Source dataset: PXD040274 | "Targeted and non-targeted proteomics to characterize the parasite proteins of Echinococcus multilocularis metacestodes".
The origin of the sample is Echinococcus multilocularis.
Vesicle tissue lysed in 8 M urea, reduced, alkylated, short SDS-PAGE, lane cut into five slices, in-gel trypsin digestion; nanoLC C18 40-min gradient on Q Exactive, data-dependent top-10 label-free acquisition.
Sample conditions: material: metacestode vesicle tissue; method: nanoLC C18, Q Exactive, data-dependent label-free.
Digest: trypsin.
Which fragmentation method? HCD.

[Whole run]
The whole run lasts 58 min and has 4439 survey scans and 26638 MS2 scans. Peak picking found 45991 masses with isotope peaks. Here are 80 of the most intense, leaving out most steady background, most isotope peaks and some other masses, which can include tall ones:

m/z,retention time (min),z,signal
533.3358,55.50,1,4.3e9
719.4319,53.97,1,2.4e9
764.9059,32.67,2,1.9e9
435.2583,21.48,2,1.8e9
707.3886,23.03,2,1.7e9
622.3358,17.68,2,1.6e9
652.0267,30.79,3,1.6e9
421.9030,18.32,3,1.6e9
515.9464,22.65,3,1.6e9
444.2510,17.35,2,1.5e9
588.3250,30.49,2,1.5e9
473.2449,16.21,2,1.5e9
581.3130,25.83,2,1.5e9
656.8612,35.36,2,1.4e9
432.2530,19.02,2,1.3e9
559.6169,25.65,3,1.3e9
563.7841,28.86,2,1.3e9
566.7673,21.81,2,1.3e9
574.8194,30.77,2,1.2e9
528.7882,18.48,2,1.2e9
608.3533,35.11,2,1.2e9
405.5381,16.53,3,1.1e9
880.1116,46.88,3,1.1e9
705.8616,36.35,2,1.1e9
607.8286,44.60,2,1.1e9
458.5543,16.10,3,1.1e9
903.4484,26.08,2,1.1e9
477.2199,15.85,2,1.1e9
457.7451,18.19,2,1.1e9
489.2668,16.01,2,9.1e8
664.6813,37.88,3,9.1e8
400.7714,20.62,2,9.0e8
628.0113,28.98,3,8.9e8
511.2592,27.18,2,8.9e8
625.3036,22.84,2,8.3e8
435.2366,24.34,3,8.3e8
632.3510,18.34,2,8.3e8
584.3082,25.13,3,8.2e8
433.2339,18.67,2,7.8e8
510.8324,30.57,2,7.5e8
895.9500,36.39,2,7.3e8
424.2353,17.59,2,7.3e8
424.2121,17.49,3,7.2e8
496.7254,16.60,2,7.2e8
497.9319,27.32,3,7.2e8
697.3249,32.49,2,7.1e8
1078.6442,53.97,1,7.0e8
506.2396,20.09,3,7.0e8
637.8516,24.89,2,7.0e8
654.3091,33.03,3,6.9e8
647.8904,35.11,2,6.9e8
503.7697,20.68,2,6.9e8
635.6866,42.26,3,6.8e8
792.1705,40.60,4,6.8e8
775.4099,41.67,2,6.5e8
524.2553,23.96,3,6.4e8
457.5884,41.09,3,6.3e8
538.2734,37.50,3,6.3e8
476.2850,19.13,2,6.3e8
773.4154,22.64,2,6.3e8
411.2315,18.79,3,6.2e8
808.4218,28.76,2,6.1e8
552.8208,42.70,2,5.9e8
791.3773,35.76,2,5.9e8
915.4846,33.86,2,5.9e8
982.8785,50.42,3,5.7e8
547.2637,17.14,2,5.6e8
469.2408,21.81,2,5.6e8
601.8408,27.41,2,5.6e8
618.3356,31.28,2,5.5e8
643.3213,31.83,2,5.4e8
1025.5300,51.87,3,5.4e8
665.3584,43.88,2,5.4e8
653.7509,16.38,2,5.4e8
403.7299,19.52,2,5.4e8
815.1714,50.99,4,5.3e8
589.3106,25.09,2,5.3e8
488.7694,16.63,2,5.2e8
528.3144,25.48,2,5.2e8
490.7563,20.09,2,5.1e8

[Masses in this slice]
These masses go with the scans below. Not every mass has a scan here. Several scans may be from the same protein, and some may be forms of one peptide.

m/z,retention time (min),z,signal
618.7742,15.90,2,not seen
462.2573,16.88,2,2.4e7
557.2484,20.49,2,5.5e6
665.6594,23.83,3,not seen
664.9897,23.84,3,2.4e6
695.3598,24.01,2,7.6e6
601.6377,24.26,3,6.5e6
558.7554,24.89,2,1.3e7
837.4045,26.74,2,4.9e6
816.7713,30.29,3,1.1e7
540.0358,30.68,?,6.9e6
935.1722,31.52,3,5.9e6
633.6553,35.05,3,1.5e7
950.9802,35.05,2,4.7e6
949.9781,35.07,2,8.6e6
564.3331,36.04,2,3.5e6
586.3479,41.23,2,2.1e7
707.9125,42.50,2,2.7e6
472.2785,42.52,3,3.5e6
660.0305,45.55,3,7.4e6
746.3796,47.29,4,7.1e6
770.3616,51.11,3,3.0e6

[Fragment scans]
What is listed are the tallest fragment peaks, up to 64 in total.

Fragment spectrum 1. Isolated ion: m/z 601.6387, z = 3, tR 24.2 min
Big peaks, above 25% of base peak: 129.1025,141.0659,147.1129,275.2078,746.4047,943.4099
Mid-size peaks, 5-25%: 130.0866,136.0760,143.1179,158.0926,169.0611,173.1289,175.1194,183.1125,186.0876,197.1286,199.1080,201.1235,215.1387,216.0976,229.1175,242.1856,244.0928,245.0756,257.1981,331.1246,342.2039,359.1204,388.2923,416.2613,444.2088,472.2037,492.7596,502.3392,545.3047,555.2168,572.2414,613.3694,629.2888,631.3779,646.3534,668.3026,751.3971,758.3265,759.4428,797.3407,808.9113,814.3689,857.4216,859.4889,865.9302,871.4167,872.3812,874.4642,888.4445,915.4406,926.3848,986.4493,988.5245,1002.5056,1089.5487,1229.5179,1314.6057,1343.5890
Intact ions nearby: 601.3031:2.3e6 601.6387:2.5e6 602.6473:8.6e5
Shortlist:
1. ANDDRLEELDENIKK at M+1 | 99%
Protein: 26S proteasome non-ATPase regulatory subunit 6 (EmuJ_000960400, A0A068YI69)
Peak assignments: y1-H2O 129.1025, y6 746.4047, y2 275.2078, b8 943.4099, y1 147.1129, b2-NH3 169.0611, b2 186.0876, y13(2+) 808.9113, y5 631.3779, y1-NH3 130.0866, int DEN 359.1204, b8-NH3 926.3848, y14(2+) 865.9302, y12(2+) 751.3971, b7 814.3689, b7-NH3 797.3407, y7 859.4889, int LD-CO 201.1235, int LD 229.1175, int LDEN 472.2037, int DE 245.0756, y4 502.3392, b6-NH3 668.3026, int EN 244.0928, b5-NH3 555.2168, a2 158.0926, y8 988.5245, b5 572.2414, y2-H2O 257.1981, int IK 242.1856, y5-H2O 613.3694, y3 388.2923, y14-NH3(2+) 857.4216, int EN-CO 216.0976

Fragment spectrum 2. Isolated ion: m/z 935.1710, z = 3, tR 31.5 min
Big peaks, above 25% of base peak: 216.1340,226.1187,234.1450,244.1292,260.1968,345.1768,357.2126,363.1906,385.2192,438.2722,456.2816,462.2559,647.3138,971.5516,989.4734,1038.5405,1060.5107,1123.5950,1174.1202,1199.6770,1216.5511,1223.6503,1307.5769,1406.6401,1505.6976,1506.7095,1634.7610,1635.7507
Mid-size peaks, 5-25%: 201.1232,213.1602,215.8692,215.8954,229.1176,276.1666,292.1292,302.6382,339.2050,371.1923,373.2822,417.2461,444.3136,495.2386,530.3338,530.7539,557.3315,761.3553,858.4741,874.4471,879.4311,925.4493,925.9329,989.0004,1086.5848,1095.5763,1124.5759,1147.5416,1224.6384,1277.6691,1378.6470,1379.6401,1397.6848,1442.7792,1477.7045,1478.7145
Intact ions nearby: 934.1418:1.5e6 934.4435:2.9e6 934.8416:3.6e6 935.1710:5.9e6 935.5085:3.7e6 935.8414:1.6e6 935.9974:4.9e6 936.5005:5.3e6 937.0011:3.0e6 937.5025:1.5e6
Shortlist:
1. IDKVTGIVETTRPDNVNSQYQAIIK at M+1 | 90%
Protein: 26S proteasome non-ATPase regulatory subunit 6 (EmuJ_000960400, A0A068YI69)
Peak assignments: b4 456.2816, y21(2+) 1174.1202, y2 260.1968, y18(2+) 1038.5405, y20(2+) 1123.5950, b4-H2O 438.2722, b3 357.2126, y22(2+) 1223.6503, y19-NH3(2+) 1086.5848, b3-H2O 339.2050, b2 229.1176, b5 557.3315, y4 444.3136, a2 201.1232, y17(2+) 989.0004, y3 373.2822, y11 1277.6691

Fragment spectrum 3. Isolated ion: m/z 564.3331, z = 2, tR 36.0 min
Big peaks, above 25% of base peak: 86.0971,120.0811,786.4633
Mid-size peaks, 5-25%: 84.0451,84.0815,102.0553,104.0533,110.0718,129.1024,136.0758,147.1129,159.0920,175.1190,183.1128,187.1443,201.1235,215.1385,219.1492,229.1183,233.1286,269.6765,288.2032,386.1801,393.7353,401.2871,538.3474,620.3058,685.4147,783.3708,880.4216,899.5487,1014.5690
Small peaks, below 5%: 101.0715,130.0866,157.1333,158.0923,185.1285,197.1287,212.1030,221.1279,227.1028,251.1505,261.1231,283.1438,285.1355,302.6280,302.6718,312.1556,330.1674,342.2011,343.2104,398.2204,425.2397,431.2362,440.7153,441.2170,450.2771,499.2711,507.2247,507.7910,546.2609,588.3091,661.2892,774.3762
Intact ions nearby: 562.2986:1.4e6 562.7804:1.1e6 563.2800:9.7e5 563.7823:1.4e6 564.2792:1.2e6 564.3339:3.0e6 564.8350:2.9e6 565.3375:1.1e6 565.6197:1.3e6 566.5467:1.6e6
Shortlist:
1. LDITFHLIR | 99%
Protein: 26S proteasome non-ATPase regulatory subunit 6 (EmuJ_000960400, A0A068YI69)
Peak assignments: imm L/I 86.0971, imm F 120.0811, y6 786.4633, y1 175.1190, a2 201.1235, y5 685.4147, b2 229.1183, y4 538.3474, y4(2+) 269.6765, imm H 110.0718, y3 401.2871, y6(2+) 393.7353, y7 899.5487, y2 288.2032, y8 1014.5690, int IT 215.1385, int IT-CO 187.1443, int TFH 386.1801, y5(2+) 343.2104, y7(2+) 450.2771, int DIT 330.1674, y8(2+) 507.7910, int IT-H2O 197.1287, int HL 251.1505, int FH 285.1355, int DIT-H2O 312.1556, b4-H2O 425.2397, b3 342.2011, int FHL 398.2204, y1-NH3 158.0923

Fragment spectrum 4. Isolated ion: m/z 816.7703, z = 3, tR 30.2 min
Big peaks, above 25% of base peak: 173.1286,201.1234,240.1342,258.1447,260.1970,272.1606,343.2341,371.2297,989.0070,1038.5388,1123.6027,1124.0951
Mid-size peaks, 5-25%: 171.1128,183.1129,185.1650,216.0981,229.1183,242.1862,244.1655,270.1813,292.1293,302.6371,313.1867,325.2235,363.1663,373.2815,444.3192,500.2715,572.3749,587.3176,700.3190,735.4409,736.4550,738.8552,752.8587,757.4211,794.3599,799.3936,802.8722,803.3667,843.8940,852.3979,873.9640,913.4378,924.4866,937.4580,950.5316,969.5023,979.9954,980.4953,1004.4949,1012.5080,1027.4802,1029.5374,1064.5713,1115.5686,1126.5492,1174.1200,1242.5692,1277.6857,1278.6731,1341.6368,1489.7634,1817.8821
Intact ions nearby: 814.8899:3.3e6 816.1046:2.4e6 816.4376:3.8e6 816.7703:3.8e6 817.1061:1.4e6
Shortlist:
1. VTGIVETTRPDNVNSQYQAIIK at M+2 | 99%
Protein: 26S proteasome non-ATPase regulatory subunit 6 (EmuJ_000960400, A0A068YI69)
Peak assignments: b3-H2O 240.1342, a2 173.1286, y18(2+) 1038.5388, a4 343.2341, b2 201.1234, y20(2+) isotope 1124.0951, y17(2+) 989.0070, y2 260.1970, b3 258.1447, b4 371.2297, int TGI 272.1606, y20(2+) 1123.6027, b2-H2O 183.1129, y16(2+) 924.4866, y4 444.3192, int QY 292.1293, y3 373.2815, y9 1064.5713, y6 735.4409, y11 1277.6857, y17-NH3(2+) 980.4953, int YQA 363.1663, y8 950.5316, y21(2+) 1174.1200, y5 572.3749, y15(2+) 873.9640, int VE 229.1183, int GI 171.1128, int QAI 313.1867, int GIV 270.1813, y13 1489.7634, y17-H2O(2+) 979.9954, y2-H2O 242.1862, y18-H2O(2+) 1029.5374, int SQ 216.0981

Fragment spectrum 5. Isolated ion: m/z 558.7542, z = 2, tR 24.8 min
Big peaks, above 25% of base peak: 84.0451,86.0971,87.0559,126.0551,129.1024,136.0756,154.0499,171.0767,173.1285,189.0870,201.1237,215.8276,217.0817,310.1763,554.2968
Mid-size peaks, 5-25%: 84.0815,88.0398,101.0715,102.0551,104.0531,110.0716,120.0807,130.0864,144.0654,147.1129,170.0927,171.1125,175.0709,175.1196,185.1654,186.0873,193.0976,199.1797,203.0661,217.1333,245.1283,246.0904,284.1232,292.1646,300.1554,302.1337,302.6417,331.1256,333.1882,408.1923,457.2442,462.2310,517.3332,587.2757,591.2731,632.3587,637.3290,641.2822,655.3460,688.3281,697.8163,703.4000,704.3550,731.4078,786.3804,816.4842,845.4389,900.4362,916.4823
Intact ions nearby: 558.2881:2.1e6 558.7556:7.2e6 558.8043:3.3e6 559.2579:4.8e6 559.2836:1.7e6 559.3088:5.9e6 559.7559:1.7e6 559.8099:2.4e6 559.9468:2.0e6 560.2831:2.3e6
Shortlist:
1. SENMTPFYK | 99%
Protein: 26S proteasome non-ATPase regulatory subunit 6 (EmuJ_000960400, A0A068YI69)
Peak assignments: a2 189.0870, y4 554.2968, b2 217.0817, y1-H2O 129.1024, y2 310.1763, imm N 87.0559, imm E-H2O 84.0451, imm Y 136.0756, y1 147.1129, imm K-NH3 84.0815, imm E 102.0551, y5 655.3460, b3 331.1256, y7 900.4362, y1-NH3 130.0864, int PFY 408.1923, imm F 120.0807, y3 457.2442, imm M 104.0531, y6 786.3804, y5-H2O 637.3290, y2-H2O 292.1646
Probable second peptide in the scan: ILGQTQQAELEETGR (3+), giving y1 175.1196, y3 333.1882, y4 462.2310, y5 591.2731, y6 704.3550

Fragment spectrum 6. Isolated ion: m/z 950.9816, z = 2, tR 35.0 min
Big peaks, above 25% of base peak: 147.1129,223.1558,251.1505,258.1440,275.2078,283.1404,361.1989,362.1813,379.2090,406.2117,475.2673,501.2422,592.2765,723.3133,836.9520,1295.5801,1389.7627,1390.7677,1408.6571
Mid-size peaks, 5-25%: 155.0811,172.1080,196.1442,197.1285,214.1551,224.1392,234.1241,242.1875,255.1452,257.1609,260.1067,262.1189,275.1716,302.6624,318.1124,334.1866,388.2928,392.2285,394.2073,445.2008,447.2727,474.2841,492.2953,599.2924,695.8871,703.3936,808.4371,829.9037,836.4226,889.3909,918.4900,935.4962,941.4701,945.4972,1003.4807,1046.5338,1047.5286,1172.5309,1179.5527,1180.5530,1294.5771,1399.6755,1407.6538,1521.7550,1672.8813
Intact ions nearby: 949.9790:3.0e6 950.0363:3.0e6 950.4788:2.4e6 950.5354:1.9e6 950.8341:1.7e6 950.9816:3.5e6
Shortlist:
1. QLHLLDSQQLMGEMQK at M+2 | 99%
Protein: 26S proteasome non-ATPase regulatory subunit 6 (EmuJ_000960400, A0A068YI69)
Peak assignments: b3 379.2090, b3-NH3 362.1813, y5 592.2765, y1 147.1129, b3-H2O 361.1989, y12 isotope 1408.6571, b4-NH3 475.2673, y6 723.3133, y3 406.2117, y2-NH3 258.1440, y11 isotope 1295.5801, y10 isotope 1180.5530, int MGE 318.1124, y2-H2O 257.1609, b4 492.2953, parent-NH3(2+) 941.4701, y12 1407.6538, y2 275.1716, a2 214.1551, y11 1294.5771, b2-H2O 224.1392, b9-NH3 isotope 1047.5286, b9-NH3 1046.5338, y10 1179.5527, b8 935.4962, b4-H2O 474.2841

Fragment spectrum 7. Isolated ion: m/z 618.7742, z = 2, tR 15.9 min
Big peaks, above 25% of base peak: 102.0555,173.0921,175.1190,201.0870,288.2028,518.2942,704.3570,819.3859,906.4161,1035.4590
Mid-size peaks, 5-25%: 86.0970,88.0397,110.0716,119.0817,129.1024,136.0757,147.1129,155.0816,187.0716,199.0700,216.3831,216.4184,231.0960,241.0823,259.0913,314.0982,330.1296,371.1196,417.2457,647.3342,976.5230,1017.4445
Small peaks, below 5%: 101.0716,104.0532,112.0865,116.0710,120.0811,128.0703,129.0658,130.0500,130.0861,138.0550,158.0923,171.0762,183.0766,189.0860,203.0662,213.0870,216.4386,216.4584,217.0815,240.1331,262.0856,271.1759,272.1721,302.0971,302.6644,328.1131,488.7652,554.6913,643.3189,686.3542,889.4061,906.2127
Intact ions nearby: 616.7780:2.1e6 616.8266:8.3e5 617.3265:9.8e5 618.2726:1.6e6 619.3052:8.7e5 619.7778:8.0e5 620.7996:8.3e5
Shortlist:
1. AEESDGETEIR at M+1 | 99%
Protein: 26S proteasome non-ATPase regulatory subunit 6 (EmuJ_000960400, A0A068YI69)
Peak assignments: a2 173.0921, b2 201.0870, y6 704.3570, y8 906.4161, imm E 102.0555, y1 175.1190, y4 518.2942, y9 1035.4590, y2 288.2028, y7 819.3859, imm L/I 86.0970, y9-H2O 1017.4445, y3 417.2457, int EE-H2O 241.0823, y5 647.3342, int EE 259.0913, int ET 231.0960, int ES-H2O 199.0700, b3 330.1296, int GE 187.0716, imm D 88.0397, y1-NH3 158.0923, int ET-H2O 213.0870, int ES-CO 189.0860, int SD 203.0662, y2-NH3 271.1759, int ES 217.0815, b2-H2O 183.0766, int DGE 302.0971, imm R-NH3 112.0865

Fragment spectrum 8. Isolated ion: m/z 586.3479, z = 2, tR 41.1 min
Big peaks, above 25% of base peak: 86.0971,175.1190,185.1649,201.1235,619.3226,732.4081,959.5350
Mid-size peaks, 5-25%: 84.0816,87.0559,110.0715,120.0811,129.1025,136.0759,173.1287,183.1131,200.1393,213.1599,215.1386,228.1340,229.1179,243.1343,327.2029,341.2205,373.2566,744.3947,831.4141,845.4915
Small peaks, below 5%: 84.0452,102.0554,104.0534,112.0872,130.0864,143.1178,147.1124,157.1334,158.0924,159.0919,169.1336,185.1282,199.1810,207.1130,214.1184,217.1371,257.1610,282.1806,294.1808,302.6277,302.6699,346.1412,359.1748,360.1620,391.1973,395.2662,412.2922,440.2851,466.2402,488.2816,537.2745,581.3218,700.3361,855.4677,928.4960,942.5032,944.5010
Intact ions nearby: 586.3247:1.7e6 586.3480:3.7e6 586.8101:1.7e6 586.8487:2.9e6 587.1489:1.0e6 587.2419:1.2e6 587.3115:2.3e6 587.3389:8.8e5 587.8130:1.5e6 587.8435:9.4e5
Shortlist:
1. LVNLIMDVVR | 99%
Protein: 26S proteasome non-ATPase regulatory subunit 6 (EmuJ_000960400, A0A068YI69)
Peak assignments: imm L/I 86.0971, a2 185.1649, y6 732.4081, y8 959.5350, y5 619.3226, y1 175.1190, b3 327.2029, b2 213.1599, int NL-CO 200.1393, y3 373.2566, y7 845.4915, int NL 228.1340, int NLI 341.2205, imm N 87.0559, int VN 214.1184, y4 488.2816, b4 440.2851, y8-NH3 942.5032, y1-NH3 158.0924, imm M 104.0534, int MDV 346.1412, imm R-NH3 112.0872, int IMD 360.1620, a4 412.2922, y2-NH3 257.1610

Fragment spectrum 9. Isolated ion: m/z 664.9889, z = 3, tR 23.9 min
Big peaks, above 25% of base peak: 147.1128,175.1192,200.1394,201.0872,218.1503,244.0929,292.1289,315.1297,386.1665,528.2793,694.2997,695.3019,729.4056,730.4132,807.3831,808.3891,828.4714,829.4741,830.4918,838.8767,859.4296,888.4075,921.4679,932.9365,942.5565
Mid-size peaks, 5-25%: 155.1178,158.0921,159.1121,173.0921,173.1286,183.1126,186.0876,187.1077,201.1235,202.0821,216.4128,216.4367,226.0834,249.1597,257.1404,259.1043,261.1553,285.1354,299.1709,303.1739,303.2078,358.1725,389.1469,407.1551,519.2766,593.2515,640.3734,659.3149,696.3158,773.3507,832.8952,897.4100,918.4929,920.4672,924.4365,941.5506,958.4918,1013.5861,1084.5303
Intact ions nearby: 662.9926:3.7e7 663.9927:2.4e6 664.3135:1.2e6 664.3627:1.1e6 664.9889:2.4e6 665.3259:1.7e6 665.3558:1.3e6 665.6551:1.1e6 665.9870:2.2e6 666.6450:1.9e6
Shortlist:
1. KAEESDGETEIREAMVAK | 90%
Protein: 26S proteasome non-ATPase regulatory subunit 6 (EmuJ_000960400, A0A068YI69)
Peak assignments: y1 147.1128, y2 218.1503, b2 200.1394, y17(2+) 932.9365, b16(2+) 888.4075, b15(2+) 838.8767, int EIRE 528.2793, y3(2+) 159.1121, b14(2+) 773.3507, parent-NH3(3+) 659.3149, b2-NH3 183.1126, y16(2+) 897.4100, y15(2+) 832.8952, y2-NH3 201.1235

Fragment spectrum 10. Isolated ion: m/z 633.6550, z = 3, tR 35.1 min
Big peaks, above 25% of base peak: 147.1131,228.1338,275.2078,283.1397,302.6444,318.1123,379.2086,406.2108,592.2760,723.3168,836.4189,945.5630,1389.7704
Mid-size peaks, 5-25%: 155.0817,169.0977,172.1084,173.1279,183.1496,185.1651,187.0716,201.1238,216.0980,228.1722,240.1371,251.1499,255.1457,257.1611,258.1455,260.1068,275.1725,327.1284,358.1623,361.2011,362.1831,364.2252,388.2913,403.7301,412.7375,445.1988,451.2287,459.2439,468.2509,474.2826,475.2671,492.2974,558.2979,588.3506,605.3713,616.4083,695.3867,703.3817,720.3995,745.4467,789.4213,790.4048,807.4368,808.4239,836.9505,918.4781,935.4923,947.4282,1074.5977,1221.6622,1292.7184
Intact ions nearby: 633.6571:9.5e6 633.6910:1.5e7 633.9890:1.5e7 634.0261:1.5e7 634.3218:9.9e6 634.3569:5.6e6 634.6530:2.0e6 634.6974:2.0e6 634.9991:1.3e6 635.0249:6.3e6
Shortlist:
1. QLHLLDSQQLMGEMQK | 99%
Protein: 26S proteasome non-ATPase regulatory subunit 6 (EmuJ_000960400, A0A068YI69)
Peak assignments: y6 723.3168, y5 592.2760, y3 406.2108, y1 147.1131, int MGE 318.1123, b3 379.2086, b4-NH3 475.2671, y2-NH3 258.1455, b3-NH3 362.1831, b6-NH3 703.3817, y2 275.1725, b5-NH3 588.3506, b7 807.4368, b4 492.2974, b6 720.3995, b5 605.3713, y8-NH3 947.4282, y2-H2O 257.1611, b4-H2O 474.2826, b8-H2O(2+) 459.2439, b8-NH3 918.4781, b8 935.4923, b3-H2O 361.2011, b7-NH3 790.4048, b8(2+) 468.2509, b7-H2O 789.4213

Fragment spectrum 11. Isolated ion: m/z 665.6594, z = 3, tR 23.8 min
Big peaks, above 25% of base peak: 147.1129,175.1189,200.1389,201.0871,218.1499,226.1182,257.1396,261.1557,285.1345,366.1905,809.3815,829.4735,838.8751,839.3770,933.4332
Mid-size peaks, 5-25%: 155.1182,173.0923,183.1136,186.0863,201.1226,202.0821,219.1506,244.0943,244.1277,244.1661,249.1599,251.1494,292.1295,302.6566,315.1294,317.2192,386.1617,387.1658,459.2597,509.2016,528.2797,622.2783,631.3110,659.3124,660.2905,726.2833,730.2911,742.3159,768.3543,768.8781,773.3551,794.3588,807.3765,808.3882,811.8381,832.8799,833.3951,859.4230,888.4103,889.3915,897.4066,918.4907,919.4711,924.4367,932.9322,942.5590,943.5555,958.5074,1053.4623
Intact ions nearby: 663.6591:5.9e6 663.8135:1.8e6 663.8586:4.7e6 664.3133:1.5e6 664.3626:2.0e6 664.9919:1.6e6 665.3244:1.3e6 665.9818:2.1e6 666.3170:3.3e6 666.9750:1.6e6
Shortlist:
1. KAEESDGETEIREAMVAK at M+2 | 99%
Protein: 26S proteasome non-ATPase regulatory subunit 6 (EmuJ_000960400, A0A068YI69)
Peak assignments: y1 147.1129, y2 218.1499, b15(2+) isotope 839.3770, y17(2+) isotope 933.4332, b2 200.1389, b15(2+) 838.8751, b14(2+) 773.3551, y17(2+) 932.9322, y2-NH3 201.1226, b16(2+) 888.4103, y2 isotope 219.1506, b2-NH3 183.1136, y16(2+) 897.4066, int EIRE 528.2797, b6 660.2905, y3 317.2192, y6-NH3 631.3110, parent-NH3(3+) 659.3124

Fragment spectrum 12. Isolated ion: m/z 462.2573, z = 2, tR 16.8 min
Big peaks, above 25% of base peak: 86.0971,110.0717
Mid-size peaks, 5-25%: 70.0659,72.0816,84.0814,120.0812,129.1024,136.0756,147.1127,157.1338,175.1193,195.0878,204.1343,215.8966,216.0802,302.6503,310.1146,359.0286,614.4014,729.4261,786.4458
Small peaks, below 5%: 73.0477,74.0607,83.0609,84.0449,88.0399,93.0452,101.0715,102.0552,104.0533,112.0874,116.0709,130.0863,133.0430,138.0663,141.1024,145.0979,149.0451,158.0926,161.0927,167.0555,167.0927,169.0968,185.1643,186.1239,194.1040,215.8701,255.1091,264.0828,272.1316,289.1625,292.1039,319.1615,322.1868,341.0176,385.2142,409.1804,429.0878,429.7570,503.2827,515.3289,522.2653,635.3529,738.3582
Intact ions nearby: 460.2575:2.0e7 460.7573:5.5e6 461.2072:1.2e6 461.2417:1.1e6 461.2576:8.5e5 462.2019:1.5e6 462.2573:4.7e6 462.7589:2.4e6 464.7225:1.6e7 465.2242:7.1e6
Shortlist:
1. HGDVLLNR | 99%
Protein: 26S proteasome non-ATPase regulatory subunit 6 (EmuJ_000960400, A0A068YI69)
Peak assignments: imm H 110.0717, imm L/I 86.0971, y7 786.4458, y1 175.1193, b2 195.0878, imm V 72.0816, y5 614.4014, y6 729.4261, b3 310.1146, y4 515.3289, a2 167.0927, b5 522.2653, y2-NH3 272.1316, imm R-NH3 112.0874, y1-NH3 158.0926, b3-H2O 292.1039, y3-NH3 385.2142, b4 409.1804, imm D 88.0399, y2 289.1625, b6 635.3529

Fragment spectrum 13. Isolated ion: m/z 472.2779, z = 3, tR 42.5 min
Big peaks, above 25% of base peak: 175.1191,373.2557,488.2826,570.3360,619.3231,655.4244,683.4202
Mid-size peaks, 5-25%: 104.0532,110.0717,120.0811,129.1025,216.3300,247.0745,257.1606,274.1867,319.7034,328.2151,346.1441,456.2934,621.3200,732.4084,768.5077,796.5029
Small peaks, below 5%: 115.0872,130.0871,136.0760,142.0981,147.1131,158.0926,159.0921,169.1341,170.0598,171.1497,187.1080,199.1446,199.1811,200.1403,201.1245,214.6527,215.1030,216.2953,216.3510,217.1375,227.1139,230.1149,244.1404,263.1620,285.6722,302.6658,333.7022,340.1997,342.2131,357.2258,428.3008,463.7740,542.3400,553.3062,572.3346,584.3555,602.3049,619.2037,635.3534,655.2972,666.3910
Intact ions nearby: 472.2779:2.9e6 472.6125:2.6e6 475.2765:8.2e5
Relative to scan 8, the neutral mass is about 243.13 Da heavier. Recurring here: scan 8's y1, y3, y4, y5 and y6. Shifted by that mass: scan 8's b2 to 456.2934 (b4 here), b3 to 570.3360 (b5 here), b4 to 683.4202 (b6 here).
Shortlist:
1. SRLVNLIMDVVR | 99%
Protein: 26S proteasome non-ATPase regulatory subunit 6 (EmuJ_000960400, A0A068YI69)
Peak assignments: y5 619.3231, b5 570.3360, b6 683.4202, a6 655.4244, y3 373.2557, y4 488.2826, y1 175.1191, imm M 104.0532, y6 732.4084, int MDV 346.1441, int MD 247.0745, y2-NH3 257.1606, b4 456.2934, b7 796.5029, a7 768.5077, y2 274.1867, b5(2+) 285.6722, a5 542.3400, y1-NH3 158.0926, b6(2+) 342.2131, b3 357.2258, int DV-CO 187.1080, b3-NH3 340.1997, int VV-CO 171.1497, int VV 199.1446, b2-NH3 227.1139, b2 244.1404, int DV 215.1030, b5-NH3 553.3062, b6-NH3(2+) 333.7022, b6-NH3 666.3910, a4 428.3008

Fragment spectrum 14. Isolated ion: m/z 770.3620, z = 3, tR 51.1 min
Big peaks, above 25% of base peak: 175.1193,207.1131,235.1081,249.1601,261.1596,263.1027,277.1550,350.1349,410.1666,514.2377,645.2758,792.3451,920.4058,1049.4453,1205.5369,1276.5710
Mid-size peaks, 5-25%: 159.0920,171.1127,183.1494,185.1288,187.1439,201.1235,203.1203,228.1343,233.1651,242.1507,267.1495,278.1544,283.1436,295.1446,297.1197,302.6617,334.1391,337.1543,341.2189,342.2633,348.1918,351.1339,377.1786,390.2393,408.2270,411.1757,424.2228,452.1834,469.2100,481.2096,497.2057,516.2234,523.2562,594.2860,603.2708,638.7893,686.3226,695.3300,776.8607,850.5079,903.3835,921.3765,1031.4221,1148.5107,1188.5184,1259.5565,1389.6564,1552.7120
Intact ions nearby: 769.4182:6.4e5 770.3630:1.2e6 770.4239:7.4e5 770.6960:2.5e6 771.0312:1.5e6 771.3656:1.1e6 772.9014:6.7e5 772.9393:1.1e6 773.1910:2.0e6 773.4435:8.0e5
Shortlist:
1. YADFFLYLAGVEQFMHSDR | 99%
Protein: 26S proteasome non-ATPase regulatory subunit 6 (EmuJ_000960400, A0A068YI69)
Peak assignments: a2 207.1131, b3 350.1349, b2 235.1081, y10 1205.5369, y11 1276.5710, y8 1049.4453, int LY-CO 249.1601, int LY 277.1550, y1 175.1193, b7 920.4058, int DF 263.1027, y4 514.2377, y5 645.2758, int FL 261.1596, y6 792.3451, int FF 295.1446, y3 377.1786, b12 1389.6564, y11(2+) 638.7893, int FF-CO 267.1495, int FL-CO 233.1651, int ADF 334.1391, int FLY 424.2228, y9 1148.5107, a4 469.2100, y12(2+) 695.3300, int DFFL 523.2562, int LAG 242.1507, int FFL 408.2270, y13 1552.7120, int AGV 228.1343, b4 497.2057, y8-H2O(2+) 516.2234, y10(2+) 603.2708, y7-NH3 903.3835, int LYL 390.2393, y8-H2O 1031.4221, y13(2+) 776.8607, int YLA 348.1918, y12-H2O(2+) 686.3226, int LA 185.1288, int ADFF 481.2096, y11-NH3 1259.5565, y10-NH3 1188.5184, int LAGV 341.2189

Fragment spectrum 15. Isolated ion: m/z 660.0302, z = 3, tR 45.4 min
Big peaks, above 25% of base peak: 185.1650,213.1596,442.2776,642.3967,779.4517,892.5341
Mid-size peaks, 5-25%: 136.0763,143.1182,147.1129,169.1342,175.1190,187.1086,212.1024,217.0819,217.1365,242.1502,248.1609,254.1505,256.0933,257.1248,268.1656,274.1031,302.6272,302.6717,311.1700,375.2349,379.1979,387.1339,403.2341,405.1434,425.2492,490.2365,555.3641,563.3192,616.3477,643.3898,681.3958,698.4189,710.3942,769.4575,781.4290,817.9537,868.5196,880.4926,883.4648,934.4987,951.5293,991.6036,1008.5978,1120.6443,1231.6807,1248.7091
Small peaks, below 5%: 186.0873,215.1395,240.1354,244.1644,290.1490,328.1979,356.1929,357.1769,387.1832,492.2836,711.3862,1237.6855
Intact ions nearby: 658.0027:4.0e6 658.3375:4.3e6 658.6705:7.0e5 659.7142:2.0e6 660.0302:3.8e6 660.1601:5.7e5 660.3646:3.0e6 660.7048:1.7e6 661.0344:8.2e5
Shortlist:
1. VIMGSEIQEVLHSLPAVR | 99%
Protein: 26S proteasome non-ATPase regulatory subunit 6 (EmuJ_000960400, A0A068YI69)
Peak assignments: a2 185.1650, y8 892.5341, y7 779.4517, b2 213.1596, y4 442.2776, y6 642.3967, y11 1248.7091, y10 1120.6443, y9 991.6036, y1 175.1190, y16(2+) 883.4648, y15(2+) 817.9537, y5 555.3641, int MGSE 405.1434, int PAV 268.1656, int GSE-H2O 256.0933, y11-NH3(2+) 616.3477, int IQ 242.1502, y12(2+) 681.3958, int GSE 274.1031, int SE 217.0819, y11-NH3 1231.6807, y4-NH3 425.2492, y3-NH3 328.1979, int QEV 357.1769

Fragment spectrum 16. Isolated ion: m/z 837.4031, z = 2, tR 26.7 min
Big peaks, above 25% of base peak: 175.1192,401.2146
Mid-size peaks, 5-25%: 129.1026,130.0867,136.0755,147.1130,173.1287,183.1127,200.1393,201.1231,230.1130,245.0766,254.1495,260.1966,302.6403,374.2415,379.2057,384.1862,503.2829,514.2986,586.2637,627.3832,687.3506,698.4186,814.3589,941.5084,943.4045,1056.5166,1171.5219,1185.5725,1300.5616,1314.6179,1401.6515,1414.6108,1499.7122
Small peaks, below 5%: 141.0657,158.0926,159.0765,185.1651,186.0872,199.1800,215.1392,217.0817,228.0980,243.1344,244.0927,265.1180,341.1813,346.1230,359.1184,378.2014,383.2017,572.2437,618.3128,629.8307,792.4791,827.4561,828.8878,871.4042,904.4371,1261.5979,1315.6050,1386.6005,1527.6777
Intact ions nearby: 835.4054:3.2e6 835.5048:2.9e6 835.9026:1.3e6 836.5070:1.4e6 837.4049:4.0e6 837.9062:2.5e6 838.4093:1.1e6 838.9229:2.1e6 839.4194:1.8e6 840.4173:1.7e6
Shortlist:
1. ANDDRLEELDENIK | 99%
Protein: 26S proteasome non-ATPase regulatory subunit 6 (EmuJ_000960400, A0A068YI69)
Peak assignments: y1 147.1130, b10 1171.5219, b12 1414.6108, y1-H2O 129.1026, y1-NH3 130.0867, b11 1300.5616, y11(2+) 687.3506, y2 260.1966, y4 503.2829, b8 943.4045, b7 814.3589, y3 374.2415, b10(2+) 586.2637, parent-NH3(2+) 828.8878, int DEN 359.1184, b5 572.2437, y10(2+) 629.8307, b2 186.0872, a2 158.0926, y5 618.3128, b13 1527.6777
Probable second peptide in the scan: LSASEEDNEALIPER (2+), giving y1 175.1192, b2 201.1231, y3 401.2146, y4 514.2986, y5 627.3832, y6 698.4186, y7 827.4561, y8 941.5084, y10 1185.5725, y11 1314.6179, y12 1401.6515

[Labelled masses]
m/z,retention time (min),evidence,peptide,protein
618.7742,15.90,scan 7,AEESDGETEIR at M+1,26S proteasome non-ATPase regulatory subunit 6 (A0A068YI69)
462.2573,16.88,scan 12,HGDVLLNR,26S proteasome non-ATPase regulatory subunit 6 (A0A068YI69)
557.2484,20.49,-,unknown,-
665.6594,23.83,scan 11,KAEESDGETEIREAMVAK at M+2,26S proteasome non-ATPase regulatory subunit 6 (A0A068YI69)
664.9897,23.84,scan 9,KAEESDGETEIREAMVAK,26S proteasome non-ATPase regulatory subunit 6 (A0A068YI69)
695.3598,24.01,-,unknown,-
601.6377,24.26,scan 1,ANDDRLEELDENIKK at M+1,26S proteasome non-ATPase regulatory subunit 6 (A0A068YI69)
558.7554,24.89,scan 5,SENMTPFYK,26S proteasome non-ATPase regulatory subunit 6 (A0A068YI69)
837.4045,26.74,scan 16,ANDDRLEELDENIK,26S proteasome non-ATPase regulatory subunit 6 (A0A068YI69)
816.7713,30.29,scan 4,VTGIVETTRPDNVNSQYQAIIK at M+2,26S proteasome non-ATPase regulatory subunit 6 (A0A068YI69)
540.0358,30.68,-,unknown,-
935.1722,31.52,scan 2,IDKVTGIVETTRPDNVNSQYQAIIK at M+1,26S proteasome non-ATPase regulatory subunit 6 (A0A068YI69)
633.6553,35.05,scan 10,QLHLLDSQQLMGEMQK,26S proteasome non-ATPase regulatory subunit 6 (A0A068YI69)
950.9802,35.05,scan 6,QLHLLDSQQLMGEMQK at M+2,26S proteasome non-ATPase regulatory subunit 6 (A0A068YI69)
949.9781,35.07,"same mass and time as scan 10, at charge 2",QLHLLDSQQLMGEMQK,26S proteasome non-ATPase regulatory subunit 6 (A0A068YI69)
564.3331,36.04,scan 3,LDITFHLIR,26S proteasome non-ATPase regulatory subunit 6 (A0A068YI69)
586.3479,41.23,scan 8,LVNLIMDVVR,26S proteasome non-ATPase regulatory subunit 6 (A0A068YI69)
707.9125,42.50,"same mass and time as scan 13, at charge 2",SRLVNLIMDVVR,26S proteasome non-ATPase regulatory subunit 6 (A0A068YI69)
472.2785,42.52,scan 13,SRLVNLIMDVVR,26S proteasome non-ATPase regulatory subunit 6 (A0A068YI69)
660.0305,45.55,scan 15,VIMGSEIQEVLHSLPAVR,26S proteasome non-ATPase regulatory subunit 6 (A0A068YI69)
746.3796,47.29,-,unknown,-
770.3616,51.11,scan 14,YADFFLYLAGVEQFMHSDR,26S proteasome non-ATPase regulatory subunit 6 (A0A068YI69)

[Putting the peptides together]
- Scans 1, 2, 3, 4, 5, 6, 7, 8, 9, 10, 11, 12, 13, 14, 15 and 16: 14 peptides of 26S proteasome non-ATPase regulatory subunit 6 (EmuJ_000960400, A0A068YI69). These scans cover residues 37-57, 62-109, 140-148, 242-259, 270-288 and 349-381 of its 391 residues.